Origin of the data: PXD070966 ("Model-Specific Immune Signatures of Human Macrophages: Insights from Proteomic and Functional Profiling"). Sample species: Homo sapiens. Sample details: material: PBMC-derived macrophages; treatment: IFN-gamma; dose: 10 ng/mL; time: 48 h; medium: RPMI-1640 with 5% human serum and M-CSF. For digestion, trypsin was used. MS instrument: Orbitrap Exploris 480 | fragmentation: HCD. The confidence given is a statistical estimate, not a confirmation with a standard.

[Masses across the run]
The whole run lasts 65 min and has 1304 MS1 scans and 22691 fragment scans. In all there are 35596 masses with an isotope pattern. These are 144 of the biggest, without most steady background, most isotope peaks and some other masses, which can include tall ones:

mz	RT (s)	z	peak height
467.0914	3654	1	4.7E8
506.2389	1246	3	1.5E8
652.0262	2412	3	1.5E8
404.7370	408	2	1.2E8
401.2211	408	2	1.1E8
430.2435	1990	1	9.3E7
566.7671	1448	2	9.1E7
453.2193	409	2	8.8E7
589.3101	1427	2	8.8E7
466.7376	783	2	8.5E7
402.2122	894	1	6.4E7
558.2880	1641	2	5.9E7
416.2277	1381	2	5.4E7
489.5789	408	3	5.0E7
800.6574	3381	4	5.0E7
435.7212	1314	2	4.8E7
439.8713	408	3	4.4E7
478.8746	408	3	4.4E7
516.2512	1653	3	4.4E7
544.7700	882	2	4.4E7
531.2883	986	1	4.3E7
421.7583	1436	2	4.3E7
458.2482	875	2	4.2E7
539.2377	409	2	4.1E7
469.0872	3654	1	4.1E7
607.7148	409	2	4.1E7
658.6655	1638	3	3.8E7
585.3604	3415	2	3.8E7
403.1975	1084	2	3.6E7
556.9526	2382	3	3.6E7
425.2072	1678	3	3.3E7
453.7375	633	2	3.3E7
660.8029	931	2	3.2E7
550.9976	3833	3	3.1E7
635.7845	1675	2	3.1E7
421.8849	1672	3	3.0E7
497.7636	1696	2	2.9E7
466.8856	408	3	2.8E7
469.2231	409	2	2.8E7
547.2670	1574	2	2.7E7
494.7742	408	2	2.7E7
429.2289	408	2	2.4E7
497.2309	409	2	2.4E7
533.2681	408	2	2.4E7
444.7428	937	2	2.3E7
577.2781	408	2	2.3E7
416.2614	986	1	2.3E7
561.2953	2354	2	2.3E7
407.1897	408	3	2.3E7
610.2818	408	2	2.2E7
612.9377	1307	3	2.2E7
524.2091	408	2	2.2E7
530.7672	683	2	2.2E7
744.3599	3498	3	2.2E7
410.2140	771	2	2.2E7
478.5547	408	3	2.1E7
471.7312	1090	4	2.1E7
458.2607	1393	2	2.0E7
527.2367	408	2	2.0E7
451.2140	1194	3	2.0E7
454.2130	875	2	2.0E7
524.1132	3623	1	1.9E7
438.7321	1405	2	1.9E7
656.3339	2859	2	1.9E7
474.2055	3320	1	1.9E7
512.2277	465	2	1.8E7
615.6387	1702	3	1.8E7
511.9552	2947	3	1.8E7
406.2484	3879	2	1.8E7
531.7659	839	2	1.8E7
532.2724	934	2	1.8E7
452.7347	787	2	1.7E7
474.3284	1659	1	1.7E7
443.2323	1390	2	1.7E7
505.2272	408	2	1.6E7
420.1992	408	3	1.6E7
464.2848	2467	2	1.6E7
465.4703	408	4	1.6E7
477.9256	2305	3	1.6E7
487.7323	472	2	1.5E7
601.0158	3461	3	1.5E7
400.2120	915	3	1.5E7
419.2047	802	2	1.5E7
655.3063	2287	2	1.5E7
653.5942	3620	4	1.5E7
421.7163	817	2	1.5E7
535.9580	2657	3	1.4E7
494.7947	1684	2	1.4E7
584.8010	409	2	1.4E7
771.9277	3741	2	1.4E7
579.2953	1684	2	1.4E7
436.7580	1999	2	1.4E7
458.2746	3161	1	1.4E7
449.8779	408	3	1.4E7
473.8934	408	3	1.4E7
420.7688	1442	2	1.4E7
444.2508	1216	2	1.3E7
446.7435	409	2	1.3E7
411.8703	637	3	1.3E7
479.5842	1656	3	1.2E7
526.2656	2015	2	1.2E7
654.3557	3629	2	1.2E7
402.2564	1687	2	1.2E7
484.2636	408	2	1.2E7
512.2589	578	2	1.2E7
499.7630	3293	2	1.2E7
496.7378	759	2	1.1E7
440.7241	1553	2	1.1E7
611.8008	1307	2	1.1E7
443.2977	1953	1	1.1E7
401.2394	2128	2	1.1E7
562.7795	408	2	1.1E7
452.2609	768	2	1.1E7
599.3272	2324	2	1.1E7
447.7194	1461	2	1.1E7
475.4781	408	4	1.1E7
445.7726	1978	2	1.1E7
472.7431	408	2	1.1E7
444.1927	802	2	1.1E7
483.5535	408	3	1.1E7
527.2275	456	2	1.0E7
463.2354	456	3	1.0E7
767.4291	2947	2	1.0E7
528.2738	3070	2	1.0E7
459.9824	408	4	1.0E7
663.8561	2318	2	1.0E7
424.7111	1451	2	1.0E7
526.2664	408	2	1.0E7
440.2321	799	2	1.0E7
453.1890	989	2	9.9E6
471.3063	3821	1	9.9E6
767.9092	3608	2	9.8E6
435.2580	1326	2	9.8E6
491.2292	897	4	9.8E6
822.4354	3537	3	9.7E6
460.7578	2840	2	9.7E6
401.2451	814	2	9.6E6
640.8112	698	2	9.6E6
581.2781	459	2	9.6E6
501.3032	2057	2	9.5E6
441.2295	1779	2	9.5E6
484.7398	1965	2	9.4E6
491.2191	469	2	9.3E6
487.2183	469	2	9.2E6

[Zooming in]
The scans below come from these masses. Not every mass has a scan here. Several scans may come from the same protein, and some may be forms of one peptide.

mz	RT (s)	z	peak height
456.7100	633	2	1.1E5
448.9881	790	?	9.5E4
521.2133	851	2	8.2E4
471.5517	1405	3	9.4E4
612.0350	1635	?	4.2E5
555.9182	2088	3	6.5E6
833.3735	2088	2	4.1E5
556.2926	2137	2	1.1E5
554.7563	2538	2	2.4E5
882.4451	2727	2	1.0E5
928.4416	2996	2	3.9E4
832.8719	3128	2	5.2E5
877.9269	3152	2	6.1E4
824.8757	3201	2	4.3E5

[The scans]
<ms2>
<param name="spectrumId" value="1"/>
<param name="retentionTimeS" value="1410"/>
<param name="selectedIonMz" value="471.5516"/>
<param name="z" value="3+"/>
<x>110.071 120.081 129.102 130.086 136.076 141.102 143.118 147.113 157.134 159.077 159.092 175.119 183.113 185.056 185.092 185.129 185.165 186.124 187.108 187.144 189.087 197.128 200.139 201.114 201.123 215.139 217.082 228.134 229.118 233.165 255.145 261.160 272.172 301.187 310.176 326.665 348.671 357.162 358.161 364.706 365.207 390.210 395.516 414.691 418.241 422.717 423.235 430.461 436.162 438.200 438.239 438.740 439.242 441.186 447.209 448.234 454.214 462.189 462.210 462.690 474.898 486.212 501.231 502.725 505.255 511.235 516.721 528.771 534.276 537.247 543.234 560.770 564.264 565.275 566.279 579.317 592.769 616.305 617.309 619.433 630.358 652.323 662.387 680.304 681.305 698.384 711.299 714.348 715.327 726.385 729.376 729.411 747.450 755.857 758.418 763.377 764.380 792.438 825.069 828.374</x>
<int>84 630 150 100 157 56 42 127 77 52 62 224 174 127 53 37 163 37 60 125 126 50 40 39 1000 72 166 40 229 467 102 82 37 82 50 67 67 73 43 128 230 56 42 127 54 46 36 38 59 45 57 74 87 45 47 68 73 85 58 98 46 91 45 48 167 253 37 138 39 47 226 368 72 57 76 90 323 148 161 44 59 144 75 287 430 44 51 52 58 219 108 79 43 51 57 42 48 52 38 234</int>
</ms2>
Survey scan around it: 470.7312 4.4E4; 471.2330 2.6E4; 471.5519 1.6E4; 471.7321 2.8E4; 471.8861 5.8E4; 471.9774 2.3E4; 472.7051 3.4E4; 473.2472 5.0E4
Fragment assignments: 110.071 imm H, 175.119 y1, 201.123 a2, 229.118 b2, 310.176 b3-H2O, 395.516 y9+++, 486.212 y7++, 543.234 y8++, 564.264 y4, 592.769 y9++
Suggested sequence: DIVNMLM[Dioxidation]HHDR - 0.25; alternatively DIVNM[Dioxidation]LMHHDR - 0.25
These differ only in where the modification sits.

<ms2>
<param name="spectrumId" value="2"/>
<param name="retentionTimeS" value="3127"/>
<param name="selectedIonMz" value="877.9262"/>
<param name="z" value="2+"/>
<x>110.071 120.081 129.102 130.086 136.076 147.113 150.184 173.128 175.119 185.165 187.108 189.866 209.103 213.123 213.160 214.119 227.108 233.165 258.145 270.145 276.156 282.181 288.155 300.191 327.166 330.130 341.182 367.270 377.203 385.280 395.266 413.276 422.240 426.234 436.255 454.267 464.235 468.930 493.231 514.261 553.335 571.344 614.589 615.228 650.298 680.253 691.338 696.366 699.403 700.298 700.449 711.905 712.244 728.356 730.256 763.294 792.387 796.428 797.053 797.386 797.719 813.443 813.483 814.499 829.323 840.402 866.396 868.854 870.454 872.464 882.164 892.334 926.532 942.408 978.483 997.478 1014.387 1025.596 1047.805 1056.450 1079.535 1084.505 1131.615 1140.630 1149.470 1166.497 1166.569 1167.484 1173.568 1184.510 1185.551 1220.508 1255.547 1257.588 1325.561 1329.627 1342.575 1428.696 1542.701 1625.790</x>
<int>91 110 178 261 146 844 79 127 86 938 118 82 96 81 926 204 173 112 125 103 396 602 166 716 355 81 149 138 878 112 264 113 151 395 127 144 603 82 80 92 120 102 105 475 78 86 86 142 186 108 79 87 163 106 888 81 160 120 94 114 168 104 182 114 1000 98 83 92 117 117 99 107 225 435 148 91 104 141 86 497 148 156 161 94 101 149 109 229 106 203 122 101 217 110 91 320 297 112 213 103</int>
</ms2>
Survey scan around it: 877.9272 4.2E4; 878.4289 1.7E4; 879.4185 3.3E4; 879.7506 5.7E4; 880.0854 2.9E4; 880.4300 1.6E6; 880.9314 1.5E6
Fragment assignments: 129.102 y1-H2O, 130.086 y1-NH3, 147.113 y1, 185.165 a2, 187.108 int(VS), 213.160 b2, 258.145 y2-H2O, 270.145 int(SLS-H2O), 276.156 y2, 282.181 b3-H2O, 288.155 int(SLS), 300.191 b3, 377.203 y3, 385.280 a4, 395.266 b4-H2O, 413.276 b4, 464.235 y4, 553.335 b6-H2O, 571.344 b6, 615.228 y5, 699.403 b7, 712.244 y6-H2O, 730.256 y6, 813.443 b8, 829.323 y7, 926.532 b9, 942.408 y8, 1025.596 b10, 1056.450 y9, 1140.630 b11, 1166.497 y10-H2O, 1167.484 y10-NH3, 1184.510 y10, 1255.547 y11, 1325.561 y12-NH3, 1342.575 y12, 1542.701 y14
Suggested sequence: LVSLSAQNLVDC[Trioxidation]STEK - 0.90

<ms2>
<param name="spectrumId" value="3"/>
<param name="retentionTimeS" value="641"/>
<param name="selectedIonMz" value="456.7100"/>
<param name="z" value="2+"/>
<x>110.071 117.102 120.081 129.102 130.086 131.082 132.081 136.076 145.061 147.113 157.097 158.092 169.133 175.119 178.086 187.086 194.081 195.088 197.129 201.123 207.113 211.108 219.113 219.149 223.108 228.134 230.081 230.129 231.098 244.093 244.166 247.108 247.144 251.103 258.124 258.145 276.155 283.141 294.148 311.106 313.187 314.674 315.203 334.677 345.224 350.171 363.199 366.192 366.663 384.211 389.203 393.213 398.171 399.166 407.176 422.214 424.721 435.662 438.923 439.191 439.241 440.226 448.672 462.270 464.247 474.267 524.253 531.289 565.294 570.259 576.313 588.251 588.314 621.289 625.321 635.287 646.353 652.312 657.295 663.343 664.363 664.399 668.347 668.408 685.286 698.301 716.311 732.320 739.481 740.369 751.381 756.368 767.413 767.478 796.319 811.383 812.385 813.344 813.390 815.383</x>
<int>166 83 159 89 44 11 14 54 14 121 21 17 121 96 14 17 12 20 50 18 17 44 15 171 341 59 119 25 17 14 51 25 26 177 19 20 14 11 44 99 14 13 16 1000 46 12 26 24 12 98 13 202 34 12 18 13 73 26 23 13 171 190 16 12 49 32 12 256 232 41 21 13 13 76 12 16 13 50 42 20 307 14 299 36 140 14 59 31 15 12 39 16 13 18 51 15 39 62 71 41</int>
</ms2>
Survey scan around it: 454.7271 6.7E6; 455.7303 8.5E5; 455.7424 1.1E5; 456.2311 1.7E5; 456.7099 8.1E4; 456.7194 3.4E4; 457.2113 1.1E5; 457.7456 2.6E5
Fragment assignments: 120.081 imm F, 129.102 y1-H2O, 130.086 y1-NH3, 147.113 y1, 211.108 b2-NH3, 228.134 b2, 258.145 y2-H2O, 276.155 y2, 398.171 y6-H2O++, 407.176 y6++, 570.259 y4, 621.289 y5-CH4SO, 685.286 y5, 796.319 y6-NH3, 813.344 y6
Suggested sequence: VQDFM[Oxidation]EK - 0.90

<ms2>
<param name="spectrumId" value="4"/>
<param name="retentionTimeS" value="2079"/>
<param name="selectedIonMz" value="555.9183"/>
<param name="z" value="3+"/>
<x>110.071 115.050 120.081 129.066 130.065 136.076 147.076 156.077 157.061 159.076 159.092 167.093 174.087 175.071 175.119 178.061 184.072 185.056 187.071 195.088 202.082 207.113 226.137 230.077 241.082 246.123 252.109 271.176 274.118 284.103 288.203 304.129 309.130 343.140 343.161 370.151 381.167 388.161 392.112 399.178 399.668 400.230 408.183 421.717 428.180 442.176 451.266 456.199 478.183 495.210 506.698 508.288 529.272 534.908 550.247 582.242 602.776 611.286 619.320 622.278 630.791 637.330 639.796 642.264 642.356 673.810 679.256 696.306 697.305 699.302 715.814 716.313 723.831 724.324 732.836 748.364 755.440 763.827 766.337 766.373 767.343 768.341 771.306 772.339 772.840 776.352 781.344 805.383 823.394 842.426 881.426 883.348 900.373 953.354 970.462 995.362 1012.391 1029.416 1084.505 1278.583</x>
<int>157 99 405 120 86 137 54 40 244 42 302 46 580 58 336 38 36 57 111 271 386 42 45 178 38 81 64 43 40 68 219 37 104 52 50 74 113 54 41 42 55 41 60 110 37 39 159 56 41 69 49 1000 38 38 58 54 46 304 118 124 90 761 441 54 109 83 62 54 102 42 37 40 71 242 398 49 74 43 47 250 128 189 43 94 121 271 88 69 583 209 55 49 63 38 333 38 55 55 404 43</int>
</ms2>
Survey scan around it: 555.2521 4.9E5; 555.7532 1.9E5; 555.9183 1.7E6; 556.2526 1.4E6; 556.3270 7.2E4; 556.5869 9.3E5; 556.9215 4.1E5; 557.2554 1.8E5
Fragment assignments: 110.071 imm H, 120.081 imm F, 136.076 imm Y, 159.076 int(GE-CO), 159.092 imm W, 167.093 int(GH-CO), 174.087 a2, 175.119 y1, 184.072 b2-H2O, 185.056 b2-NH3, 187.071 int(GE), 195.088 int(GH), 202.082 b2, 226.137 y3++, 246.123 int(SW-CO), 252.109 int(HN), 271.176 y2-NH3, 274.118 int(SW), 288.203 y2, 309.130 int(GHN), 370.151 b3-H2O, 381.167 int(WGH), 388.161 b3, 399.178 int(HNF), 442.176 b8-NH3++, 451.266 y3, 456.199 int(GHNF), 495.210 int(WGHN), 506.698 b9-NH3++, 508.288 y4, 550.247 p-NH3+++, 582.242 b5, 602.776 y10-NH3++, 611.286 y10++, 619.320 y5-H2O, 630.791 y11-H2O++, 637.330 y5, 639.796 y11++, 679.256 b6-NH3, 723.831 y12-H2O++, 724.324 y12-NH3++, 732.836 y12++, 748.364 y6-H2O, 766.373 y6, 767.343 y13-H2O++, 776.352 y13++, 805.383 y7-H2O, 823.394 y7, 883.348 b8-NH3, 900.373 b8, 970.462 y8, 1012.391 b9-NH3, 1029.416 b9, 1084.505 y9, 1278.583 y11
Suggested sequence: NSWGHNFGEEGYIR - 0.99

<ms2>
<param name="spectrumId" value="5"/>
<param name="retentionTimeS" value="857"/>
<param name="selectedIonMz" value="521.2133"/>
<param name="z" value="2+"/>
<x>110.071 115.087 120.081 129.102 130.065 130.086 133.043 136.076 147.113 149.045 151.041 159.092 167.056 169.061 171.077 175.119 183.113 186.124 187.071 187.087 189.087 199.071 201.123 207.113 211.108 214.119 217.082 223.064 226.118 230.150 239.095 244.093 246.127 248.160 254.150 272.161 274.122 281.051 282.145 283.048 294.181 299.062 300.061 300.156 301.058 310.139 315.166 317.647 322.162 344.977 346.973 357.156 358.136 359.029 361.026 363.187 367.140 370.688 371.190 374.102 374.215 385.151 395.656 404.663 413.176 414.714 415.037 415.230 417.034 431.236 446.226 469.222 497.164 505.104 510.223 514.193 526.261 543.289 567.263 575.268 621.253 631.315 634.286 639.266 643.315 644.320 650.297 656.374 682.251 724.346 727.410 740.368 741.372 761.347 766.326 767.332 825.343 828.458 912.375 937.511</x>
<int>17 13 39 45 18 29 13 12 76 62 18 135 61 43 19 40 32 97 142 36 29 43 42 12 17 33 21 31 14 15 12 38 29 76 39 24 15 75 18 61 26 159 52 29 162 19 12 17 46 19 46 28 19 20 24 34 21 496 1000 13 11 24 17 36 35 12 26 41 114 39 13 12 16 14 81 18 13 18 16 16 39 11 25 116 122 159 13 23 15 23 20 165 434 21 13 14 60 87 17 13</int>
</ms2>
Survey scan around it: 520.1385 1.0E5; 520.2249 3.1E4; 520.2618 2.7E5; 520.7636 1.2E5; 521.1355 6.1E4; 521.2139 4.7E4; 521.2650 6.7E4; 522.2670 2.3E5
Fragment assignments: 129.102 y1-H2O, 130.086 y1-NH3, 147.113 y1, 159.092 imm W, 189.087 a2, 199.071 b2-H2O, 217.082 b2, 230.150 y2-H2O, 248.160 y2, 363.187 y3, 385.151 b3-H2O, 404.663 y6-NH3++, 413.176 y6++, 446.226 y4-CH4SO, 510.223 y4, 514.193 b4-H2O, 575.268 y5-CH4SO, 621.253 y5-H2O, 639.266 y5, 761.347 y6-CH4SO, 825.343 y6, 912.375 y7
Suggested sequence: ESWEM[Oxidation]DTK - 0.99
Probably co-isolated: EGIPPDQQR, 2+, precursor 520.26. Ions: 175.119 y1, 187.071 b2, 300.156 b3, 431.236 y3, 643.315 y5, 740.368 y6

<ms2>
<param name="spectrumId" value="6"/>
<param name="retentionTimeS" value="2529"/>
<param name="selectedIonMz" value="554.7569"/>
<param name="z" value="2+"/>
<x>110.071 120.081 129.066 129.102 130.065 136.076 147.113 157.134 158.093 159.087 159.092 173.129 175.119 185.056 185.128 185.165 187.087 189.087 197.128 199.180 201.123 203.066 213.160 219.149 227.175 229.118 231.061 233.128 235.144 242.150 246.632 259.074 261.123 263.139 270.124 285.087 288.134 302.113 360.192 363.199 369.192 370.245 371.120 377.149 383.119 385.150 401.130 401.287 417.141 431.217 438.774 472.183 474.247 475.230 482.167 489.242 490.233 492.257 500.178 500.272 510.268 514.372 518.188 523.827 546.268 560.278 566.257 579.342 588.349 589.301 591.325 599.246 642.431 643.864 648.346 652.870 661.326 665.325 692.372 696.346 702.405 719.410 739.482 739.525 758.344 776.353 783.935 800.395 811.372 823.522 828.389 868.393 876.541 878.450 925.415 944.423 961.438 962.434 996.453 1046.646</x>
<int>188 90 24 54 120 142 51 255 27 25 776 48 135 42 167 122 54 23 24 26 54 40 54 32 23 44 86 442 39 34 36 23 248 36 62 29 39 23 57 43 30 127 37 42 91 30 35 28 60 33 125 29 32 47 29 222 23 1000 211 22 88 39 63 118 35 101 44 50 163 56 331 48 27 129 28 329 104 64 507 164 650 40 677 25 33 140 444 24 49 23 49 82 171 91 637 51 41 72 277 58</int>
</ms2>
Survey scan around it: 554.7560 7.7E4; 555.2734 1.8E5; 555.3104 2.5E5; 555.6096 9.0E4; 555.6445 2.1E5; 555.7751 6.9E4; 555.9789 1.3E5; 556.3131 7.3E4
Fragment assignments: 136.076 imm Y, 158.093 y1-NH3, 159.092 imm W, 175.119 y1, 203.066 a2, 231.061 b2, 246.632 y4++, 360.192 int(VPY), 417.141 b3, 431.217 y7-NH3++, 474.247 y4-H2O, 475.230 y4-NH3, 492.257 y4, 500.178 b4-H2O, 518.188 b4, 591.325 y5, 599.246 b5-H2O, 692.372 y6, 878.450 y7
Suggested sequence: DDWTVPYGR - 0.99
Probably co-isolated: LVTM[Oxidation]QIWDTAGQER, 3+, precursor 555.28. Ions: 213.160 b2, 489.242 y4, 560.278 y5, 589.301 b5, 661.326 y6, 776.353 y7, 962.434 y8

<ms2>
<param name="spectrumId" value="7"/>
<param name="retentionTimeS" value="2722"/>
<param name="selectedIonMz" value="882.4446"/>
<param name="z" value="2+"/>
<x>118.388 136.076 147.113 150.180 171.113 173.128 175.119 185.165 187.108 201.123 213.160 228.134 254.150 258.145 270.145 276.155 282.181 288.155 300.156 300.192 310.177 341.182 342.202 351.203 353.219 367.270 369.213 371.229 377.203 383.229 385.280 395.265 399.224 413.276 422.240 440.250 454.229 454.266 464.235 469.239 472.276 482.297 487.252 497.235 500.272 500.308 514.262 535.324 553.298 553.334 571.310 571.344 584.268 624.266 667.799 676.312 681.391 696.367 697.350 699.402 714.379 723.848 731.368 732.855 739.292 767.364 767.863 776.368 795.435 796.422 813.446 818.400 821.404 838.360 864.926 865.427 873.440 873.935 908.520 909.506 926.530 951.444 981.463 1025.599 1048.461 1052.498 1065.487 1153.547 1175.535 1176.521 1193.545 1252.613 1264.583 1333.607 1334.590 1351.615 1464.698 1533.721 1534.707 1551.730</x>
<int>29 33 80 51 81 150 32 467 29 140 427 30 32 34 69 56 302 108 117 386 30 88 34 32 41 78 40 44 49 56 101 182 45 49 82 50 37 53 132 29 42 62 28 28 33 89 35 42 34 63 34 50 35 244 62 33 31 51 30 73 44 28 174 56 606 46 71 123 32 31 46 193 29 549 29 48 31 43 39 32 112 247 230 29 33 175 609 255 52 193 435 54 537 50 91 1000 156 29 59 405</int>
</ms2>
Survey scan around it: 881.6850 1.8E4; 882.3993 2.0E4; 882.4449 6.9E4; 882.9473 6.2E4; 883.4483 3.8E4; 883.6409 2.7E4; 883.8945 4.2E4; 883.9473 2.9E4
Against scan 2, this peptide measures about 9.04 Da heavier. Recurring here: scan 2's b7, b8, b9, b10, y1, y2, y3 and y4. Shifted by that mass: that scan's y5 to 624.266, y6 to 739.292, y7 to 838.360, y8 to 951.444, y9 to 1065.487.
Fragment assignments: 147.113 y1, 173.128 int(SL-CO), 185.165 a2, 187.108 int(VS), 201.123 int(SL), 213.160 b2, 228.134 int(NL), 258.145 y2-H2O, 270.145 int(SLS-H2O), 276.155 y2, 282.181 b3-H2O, 288.155 int(SLS), 300.192 b3, 377.203 y3, 385.280 a4, 395.265 b4-H2O, 413.276 b4, 464.235 y4, 482.297 b5-H2O, 500.308 b5, 553.334 b6-H2O, 571.344 b6, 624.266 y5, 667.799 y12-NH3++, 676.312 y12++, 681.391 b7-H2O, 699.402 b7, 723.848 y13-H2O++, 732.855 y13++, 739.292 y6, 767.364 y14-H2O++, 767.863 y14-NH3++, 776.368 y14++, 795.435 b8-H2O, 796.422 b8-NH3, 813.446 b8, 838.360 y7, 873.440 p-H2O++, 873.935 p-NH3++, 908.520 b9-H2O, 909.506 b9-NH3, 926.530 b9, 951.444 y8, 1025.599 b10, 1048.461 y9-NH3, 1065.487 y9, 1175.535 y10-H2O, 1176.521 y10-NH3, 1193.545 y10, 1264.583 y11, 1333.607 y12-H2O, 1334.590 y12-NH3, 1351.615 y12, 1464.698 y13, 1533.721 y14-H2O, 1534.707 y14-NH3, 1551.730 y14
Suggested sequence: LVSLSAQNLVDC[Carbamidomethyl]STEK - 0.99

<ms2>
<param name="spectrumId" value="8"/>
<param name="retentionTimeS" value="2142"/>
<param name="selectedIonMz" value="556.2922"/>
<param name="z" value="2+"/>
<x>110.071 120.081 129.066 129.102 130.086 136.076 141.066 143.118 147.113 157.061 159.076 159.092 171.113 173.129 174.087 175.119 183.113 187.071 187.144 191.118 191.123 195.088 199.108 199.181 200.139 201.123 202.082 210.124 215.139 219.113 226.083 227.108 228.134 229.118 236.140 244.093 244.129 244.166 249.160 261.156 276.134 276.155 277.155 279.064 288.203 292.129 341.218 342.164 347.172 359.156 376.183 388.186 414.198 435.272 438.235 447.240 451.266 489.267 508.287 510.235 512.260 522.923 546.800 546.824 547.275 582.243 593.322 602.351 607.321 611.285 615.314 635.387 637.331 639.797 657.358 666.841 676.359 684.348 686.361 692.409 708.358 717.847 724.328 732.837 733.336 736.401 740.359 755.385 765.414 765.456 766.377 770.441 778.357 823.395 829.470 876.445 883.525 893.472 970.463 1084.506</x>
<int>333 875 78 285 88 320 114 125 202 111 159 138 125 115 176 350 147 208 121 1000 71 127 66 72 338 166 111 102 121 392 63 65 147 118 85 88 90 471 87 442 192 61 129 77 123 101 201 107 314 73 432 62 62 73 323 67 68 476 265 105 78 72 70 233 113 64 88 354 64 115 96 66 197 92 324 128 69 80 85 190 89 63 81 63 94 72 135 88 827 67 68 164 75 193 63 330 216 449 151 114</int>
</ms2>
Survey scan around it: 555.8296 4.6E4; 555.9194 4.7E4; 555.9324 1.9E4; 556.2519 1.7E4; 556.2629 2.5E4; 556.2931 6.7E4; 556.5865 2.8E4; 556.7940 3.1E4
Fragment assignments: 120.081 imm F, 129.102 y1-H2O, 130.086 y1-NH3, 136.076 imm Y, 147.113 y1, 191.118 a2, 201.123 int(ID-CO), 219.113 b2, 229.118 int(ID), 244.129 y2-NH3, 249.160 int(YI-CO), 261.156 y2, 276.134 int(FQ), 277.155 int(YI), 292.129 int(QY), 347.172 b3, 359.156 y3-NH3, 376.183 y3, 438.235 y7-H2O++, 447.240 y7++, 489.267 y4, 510.235 b4, 512.260 y8-NH3++, 602.351 y5, 736.401 b6, 765.414 y6, 876.445 y7-NH3, 893.472 y7
Suggested sequence: AFQYIIDNK - 0.99

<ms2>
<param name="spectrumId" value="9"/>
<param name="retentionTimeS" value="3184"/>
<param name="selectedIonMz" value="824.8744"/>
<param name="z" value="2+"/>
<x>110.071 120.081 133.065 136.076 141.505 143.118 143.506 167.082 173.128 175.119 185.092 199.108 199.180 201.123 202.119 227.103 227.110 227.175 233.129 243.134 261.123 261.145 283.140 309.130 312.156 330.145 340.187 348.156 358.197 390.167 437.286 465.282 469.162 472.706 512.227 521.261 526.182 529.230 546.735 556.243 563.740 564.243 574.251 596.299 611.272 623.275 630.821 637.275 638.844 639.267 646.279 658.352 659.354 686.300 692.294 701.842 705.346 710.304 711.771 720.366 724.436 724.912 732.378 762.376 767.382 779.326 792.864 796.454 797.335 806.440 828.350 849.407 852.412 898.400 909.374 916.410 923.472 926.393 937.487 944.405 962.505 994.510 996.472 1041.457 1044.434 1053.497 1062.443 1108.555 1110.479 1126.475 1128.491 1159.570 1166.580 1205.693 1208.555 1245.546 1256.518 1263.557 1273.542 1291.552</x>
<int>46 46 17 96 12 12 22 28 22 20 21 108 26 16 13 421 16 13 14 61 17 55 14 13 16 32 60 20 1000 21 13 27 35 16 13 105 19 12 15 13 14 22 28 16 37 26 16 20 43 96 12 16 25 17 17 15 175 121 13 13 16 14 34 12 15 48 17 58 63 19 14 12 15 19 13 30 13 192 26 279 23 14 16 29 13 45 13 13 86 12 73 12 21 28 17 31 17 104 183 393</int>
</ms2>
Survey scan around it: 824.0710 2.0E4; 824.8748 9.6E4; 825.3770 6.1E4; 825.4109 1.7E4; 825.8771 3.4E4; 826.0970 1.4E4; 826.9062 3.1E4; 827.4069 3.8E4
Fragment assignments: 110.071 imm H, 120.081 imm F, 136.076 imm Y, 167.082 int(PS-H2O), 185.092 int(PS), 199.108 int(PE-CO), 227.103 int(PE), 233.129 int(YP-CO), 243.134 y2-H2O, 261.123 int(YP), 261.145 y2, 309.130 b3, 330.145 int(PSY-H2O), 340.187 y3-H2O, 348.156 int(PSY), 358.197 y3, 390.167 b8-H2O++, 469.162 b4, 472.706 b9++, 512.227 b10-H2O++, 521.261 y4, 526.182 b5, 574.251 int(PSYPE), 611.272 a6, 637.275 b12-H2O++, 639.267 b6, 646.279 b12++, 692.294 b7-H2O, 705.346 y6, 710.304 b7, 779.326 b8-H2O, 797.335 b8, 852.412 y7, 916.410 a9, 926.393 b9-H2O, 944.405 b9, 1041.457 b10, 1110.479 b11-H2O, 1128.491 b11, 1263.557 a12, 1273.542 b12-H2O, 1291.552 b12
Suggested sequence: GNHC[Carbamidomethyl]GIASFPSYPEI - 0.99

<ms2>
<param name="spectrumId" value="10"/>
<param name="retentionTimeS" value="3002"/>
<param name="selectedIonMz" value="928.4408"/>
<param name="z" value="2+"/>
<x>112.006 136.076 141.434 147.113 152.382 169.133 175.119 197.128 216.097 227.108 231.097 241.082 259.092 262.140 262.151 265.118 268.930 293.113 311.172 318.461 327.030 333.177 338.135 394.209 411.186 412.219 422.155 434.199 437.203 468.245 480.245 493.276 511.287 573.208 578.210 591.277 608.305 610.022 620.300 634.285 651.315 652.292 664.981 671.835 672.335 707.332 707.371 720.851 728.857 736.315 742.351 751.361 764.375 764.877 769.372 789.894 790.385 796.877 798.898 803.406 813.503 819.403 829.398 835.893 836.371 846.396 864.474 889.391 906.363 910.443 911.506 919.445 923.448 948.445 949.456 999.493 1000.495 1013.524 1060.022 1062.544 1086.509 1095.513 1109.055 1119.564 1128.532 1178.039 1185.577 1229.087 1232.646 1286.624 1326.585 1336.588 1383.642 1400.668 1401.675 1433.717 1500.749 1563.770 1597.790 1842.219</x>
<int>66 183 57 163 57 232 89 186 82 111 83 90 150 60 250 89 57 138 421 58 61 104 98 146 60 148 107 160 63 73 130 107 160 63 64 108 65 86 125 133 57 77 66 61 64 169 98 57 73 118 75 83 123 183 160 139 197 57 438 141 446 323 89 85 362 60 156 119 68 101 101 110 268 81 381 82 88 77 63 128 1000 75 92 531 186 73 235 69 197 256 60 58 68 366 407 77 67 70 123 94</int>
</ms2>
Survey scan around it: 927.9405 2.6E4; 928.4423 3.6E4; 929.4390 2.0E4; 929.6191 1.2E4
Fragment assignments: 136.076 imm Y, 147.113 y1, 231.097 a2, 241.082 b2-H2O, 259.092 b2, 262.140 y2, 311.172 int(PVN), 333.177 y3, 338.135 b3-H2O, 412.219 int(PVNT), 437.203 b4-H2O, 480.245 y4, 511.287 int(PVNTV), 591.277 y5-NH3, 608.305 y5, 652.292 b6-H2O, 707.371 y6, 751.361 b7-H2O, 769.372 b7, 789.894 y14-H2O++, 790.385 y14-NH3++, 798.898 y14++, 923.448 y8, 1086.509 y9, 1185.577 y10, 1286.624 y11, 1383.642 y12-NH3, 1400.668 y12, 1401.675 y12 iso1
Suggested sequence: EEPVNTVYSEVQFADK with an M+1 precursor - 0.99

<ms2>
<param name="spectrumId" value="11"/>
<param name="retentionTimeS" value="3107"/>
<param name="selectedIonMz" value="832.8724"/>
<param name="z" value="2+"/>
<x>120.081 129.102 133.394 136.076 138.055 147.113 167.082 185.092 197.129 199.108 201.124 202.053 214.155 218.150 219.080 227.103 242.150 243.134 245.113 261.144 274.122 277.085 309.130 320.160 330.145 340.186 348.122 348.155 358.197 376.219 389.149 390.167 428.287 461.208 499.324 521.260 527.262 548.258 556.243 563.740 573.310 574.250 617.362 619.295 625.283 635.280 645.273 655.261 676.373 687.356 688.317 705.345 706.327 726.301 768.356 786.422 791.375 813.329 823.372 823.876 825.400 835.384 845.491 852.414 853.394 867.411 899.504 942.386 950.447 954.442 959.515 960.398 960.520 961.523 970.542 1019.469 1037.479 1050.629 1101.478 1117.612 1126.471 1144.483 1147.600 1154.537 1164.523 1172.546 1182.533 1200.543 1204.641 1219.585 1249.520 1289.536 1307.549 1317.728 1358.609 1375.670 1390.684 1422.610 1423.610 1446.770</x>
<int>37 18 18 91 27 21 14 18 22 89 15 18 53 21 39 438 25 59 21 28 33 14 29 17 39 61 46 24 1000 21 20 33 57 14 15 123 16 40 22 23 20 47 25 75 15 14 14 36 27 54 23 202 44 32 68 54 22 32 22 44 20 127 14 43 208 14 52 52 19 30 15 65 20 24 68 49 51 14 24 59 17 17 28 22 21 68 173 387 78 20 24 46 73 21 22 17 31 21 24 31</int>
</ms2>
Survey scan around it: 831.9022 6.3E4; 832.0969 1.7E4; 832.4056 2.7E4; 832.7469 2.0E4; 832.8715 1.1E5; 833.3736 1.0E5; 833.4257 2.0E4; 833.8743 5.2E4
Fragment assignments: 120.081 imm F, 136.076 imm Y, 242.150 int(GIA), 243.134 y2-H2O, 261.144 y2, 330.145 int(PSY-H2O), 340.186 y3-H2O, 348.155 int(PSY), 358.197 y3, 390.167 int(YPE), 521.260 y4, 563.740 b11-H2O++, 574.250 int(PSYPE), 645.273 b12-H2O++, 655.261 b6, 705.345 y6, 726.301 b7, 813.329 b8, 852.414 y7, 942.386 b9-H2O, 960.398 b9, 1126.471 b11-H2O, 1144.483 b11, 1289.536 b12-H2O, 1307.549 b12
Suggested sequence: GNH[Oxidation]C[Carbamidomethyl]GIASFPSYPEI - 0.35

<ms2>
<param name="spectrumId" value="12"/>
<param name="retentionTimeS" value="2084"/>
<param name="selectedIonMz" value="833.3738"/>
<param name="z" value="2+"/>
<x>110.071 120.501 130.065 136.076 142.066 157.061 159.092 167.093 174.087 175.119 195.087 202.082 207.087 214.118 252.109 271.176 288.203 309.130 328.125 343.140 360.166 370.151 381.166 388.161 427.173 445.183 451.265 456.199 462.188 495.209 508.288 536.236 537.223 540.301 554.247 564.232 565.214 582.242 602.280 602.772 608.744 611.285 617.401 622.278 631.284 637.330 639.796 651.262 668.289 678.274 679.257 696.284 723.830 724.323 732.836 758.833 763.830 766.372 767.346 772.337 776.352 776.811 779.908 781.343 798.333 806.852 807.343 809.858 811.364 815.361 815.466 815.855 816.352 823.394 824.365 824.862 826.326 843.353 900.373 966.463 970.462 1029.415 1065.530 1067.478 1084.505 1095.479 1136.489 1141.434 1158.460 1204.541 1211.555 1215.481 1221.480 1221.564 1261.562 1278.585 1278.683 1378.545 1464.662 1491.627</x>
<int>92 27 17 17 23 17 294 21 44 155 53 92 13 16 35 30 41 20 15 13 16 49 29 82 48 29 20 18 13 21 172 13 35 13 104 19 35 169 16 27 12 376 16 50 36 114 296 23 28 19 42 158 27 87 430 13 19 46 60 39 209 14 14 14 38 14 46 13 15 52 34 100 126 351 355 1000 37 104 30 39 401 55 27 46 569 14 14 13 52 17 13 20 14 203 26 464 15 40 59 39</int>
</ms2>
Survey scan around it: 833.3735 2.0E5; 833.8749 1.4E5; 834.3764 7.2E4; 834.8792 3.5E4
Same neutral mass as scan 4, in a different charge state and at about the same time. The peaks in common include that scan's y7, y8, y9, y10++, y11, y11++, y12++ and y13++.
Fragment assignments: 110.071 imm H, 136.076 imm Y, 159.092 imm W, 167.093 int(GH-CO), 174.087 a2, 175.119 y1, 195.087 int(GH), 202.082 b2, 252.109 int(HN), 271.176 y2-NH3, 288.203 y2, 309.130 int(GHN), 360.166 a3, 370.151 b3-H2O, 381.166 int(WGH), 388.161 b3, 427.173 b4-H2O, 445.183 b4, 451.265 y3, 456.199 int(GHNF), 495.209 int(WGHN), 508.288 y4, 554.247 a5, 564.232 b5-H2O, 565.214 b5-NH3, 582.242 b5, 602.280 y10-H2O++, 602.772 y10-NH3++, 611.285 y10++, 631.284 y11-NH3++, 637.330 y5, 639.796 y11++, 668.289 a6, 678.274 b6-H2O, 679.257 b6-NH3, 696.284 b6, 723.830 y12-H2O++, 724.323 y12-NH3++, 732.836 y12++, 766.372 y6, 767.346 y13-H2O++, 776.352 y13++, 815.361 a7, 823.394 y7, 824.365 p-H2O++, 824.862 p-NH3++, 826.326 b7-NH3, 843.353 b7, 900.373 b8, 970.462 y8, 1029.415 b9, 1067.478 y9-NH3, 1084.505 y9, 1141.434 b10-NH3, 1158.460 b10, 1204.541 y10-NH3, 1215.481 b11, 1221.564 y10, 1261.562 y11-NH3, 1278.585 y11, 1378.545 b12, 1464.662 y12, 1491.627 b13
Suggested sequence: NSWGHNFGEEGYIR - 0.99

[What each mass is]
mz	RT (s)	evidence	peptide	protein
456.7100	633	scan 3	VQDFM[Oxidation]EK	PLBD1
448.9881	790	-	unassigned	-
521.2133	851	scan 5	ESWEM[Oxidation]DTK	FKBP5
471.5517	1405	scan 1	DIVNMLM[Dioxidation]HHDR (only a guess)	PYGB (or a close relative), if the peptide is right
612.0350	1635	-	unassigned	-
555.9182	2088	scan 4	NSWGHNFGEEGYIR	CTSS
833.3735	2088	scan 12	NSWGHNFGEEGYIR	CTSS
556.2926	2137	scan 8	AFQYIIDNK	CTSS
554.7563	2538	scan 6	DDWTVPYGR	IL4I1
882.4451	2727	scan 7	LVSLSAQNLVDC[Carbamidomethyl]STEK	CTSS
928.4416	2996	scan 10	EEPVNTVYSEVQFADK with an M+1 precursor	CD84
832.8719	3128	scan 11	GNH[Oxidation]C[Carbamidomethyl]GIASFPSYPEI (only a guess)	CTSS, if the peptide is right
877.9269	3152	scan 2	LVSLSAQNLVDC[Trioxidation]STEK	CTSS
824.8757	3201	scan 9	GNHC[Carbamidomethyl]GIASFPSYPEI	CTSS

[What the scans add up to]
- Scans 2, 4, 7, 8, 9 and 12: 4 peptides of Cathepsin S (CTSS, P25774). These scans cover residues 159-174, 188-196, 298-311 and 317-331 of its 331 residues. Scan 11 may belong here too.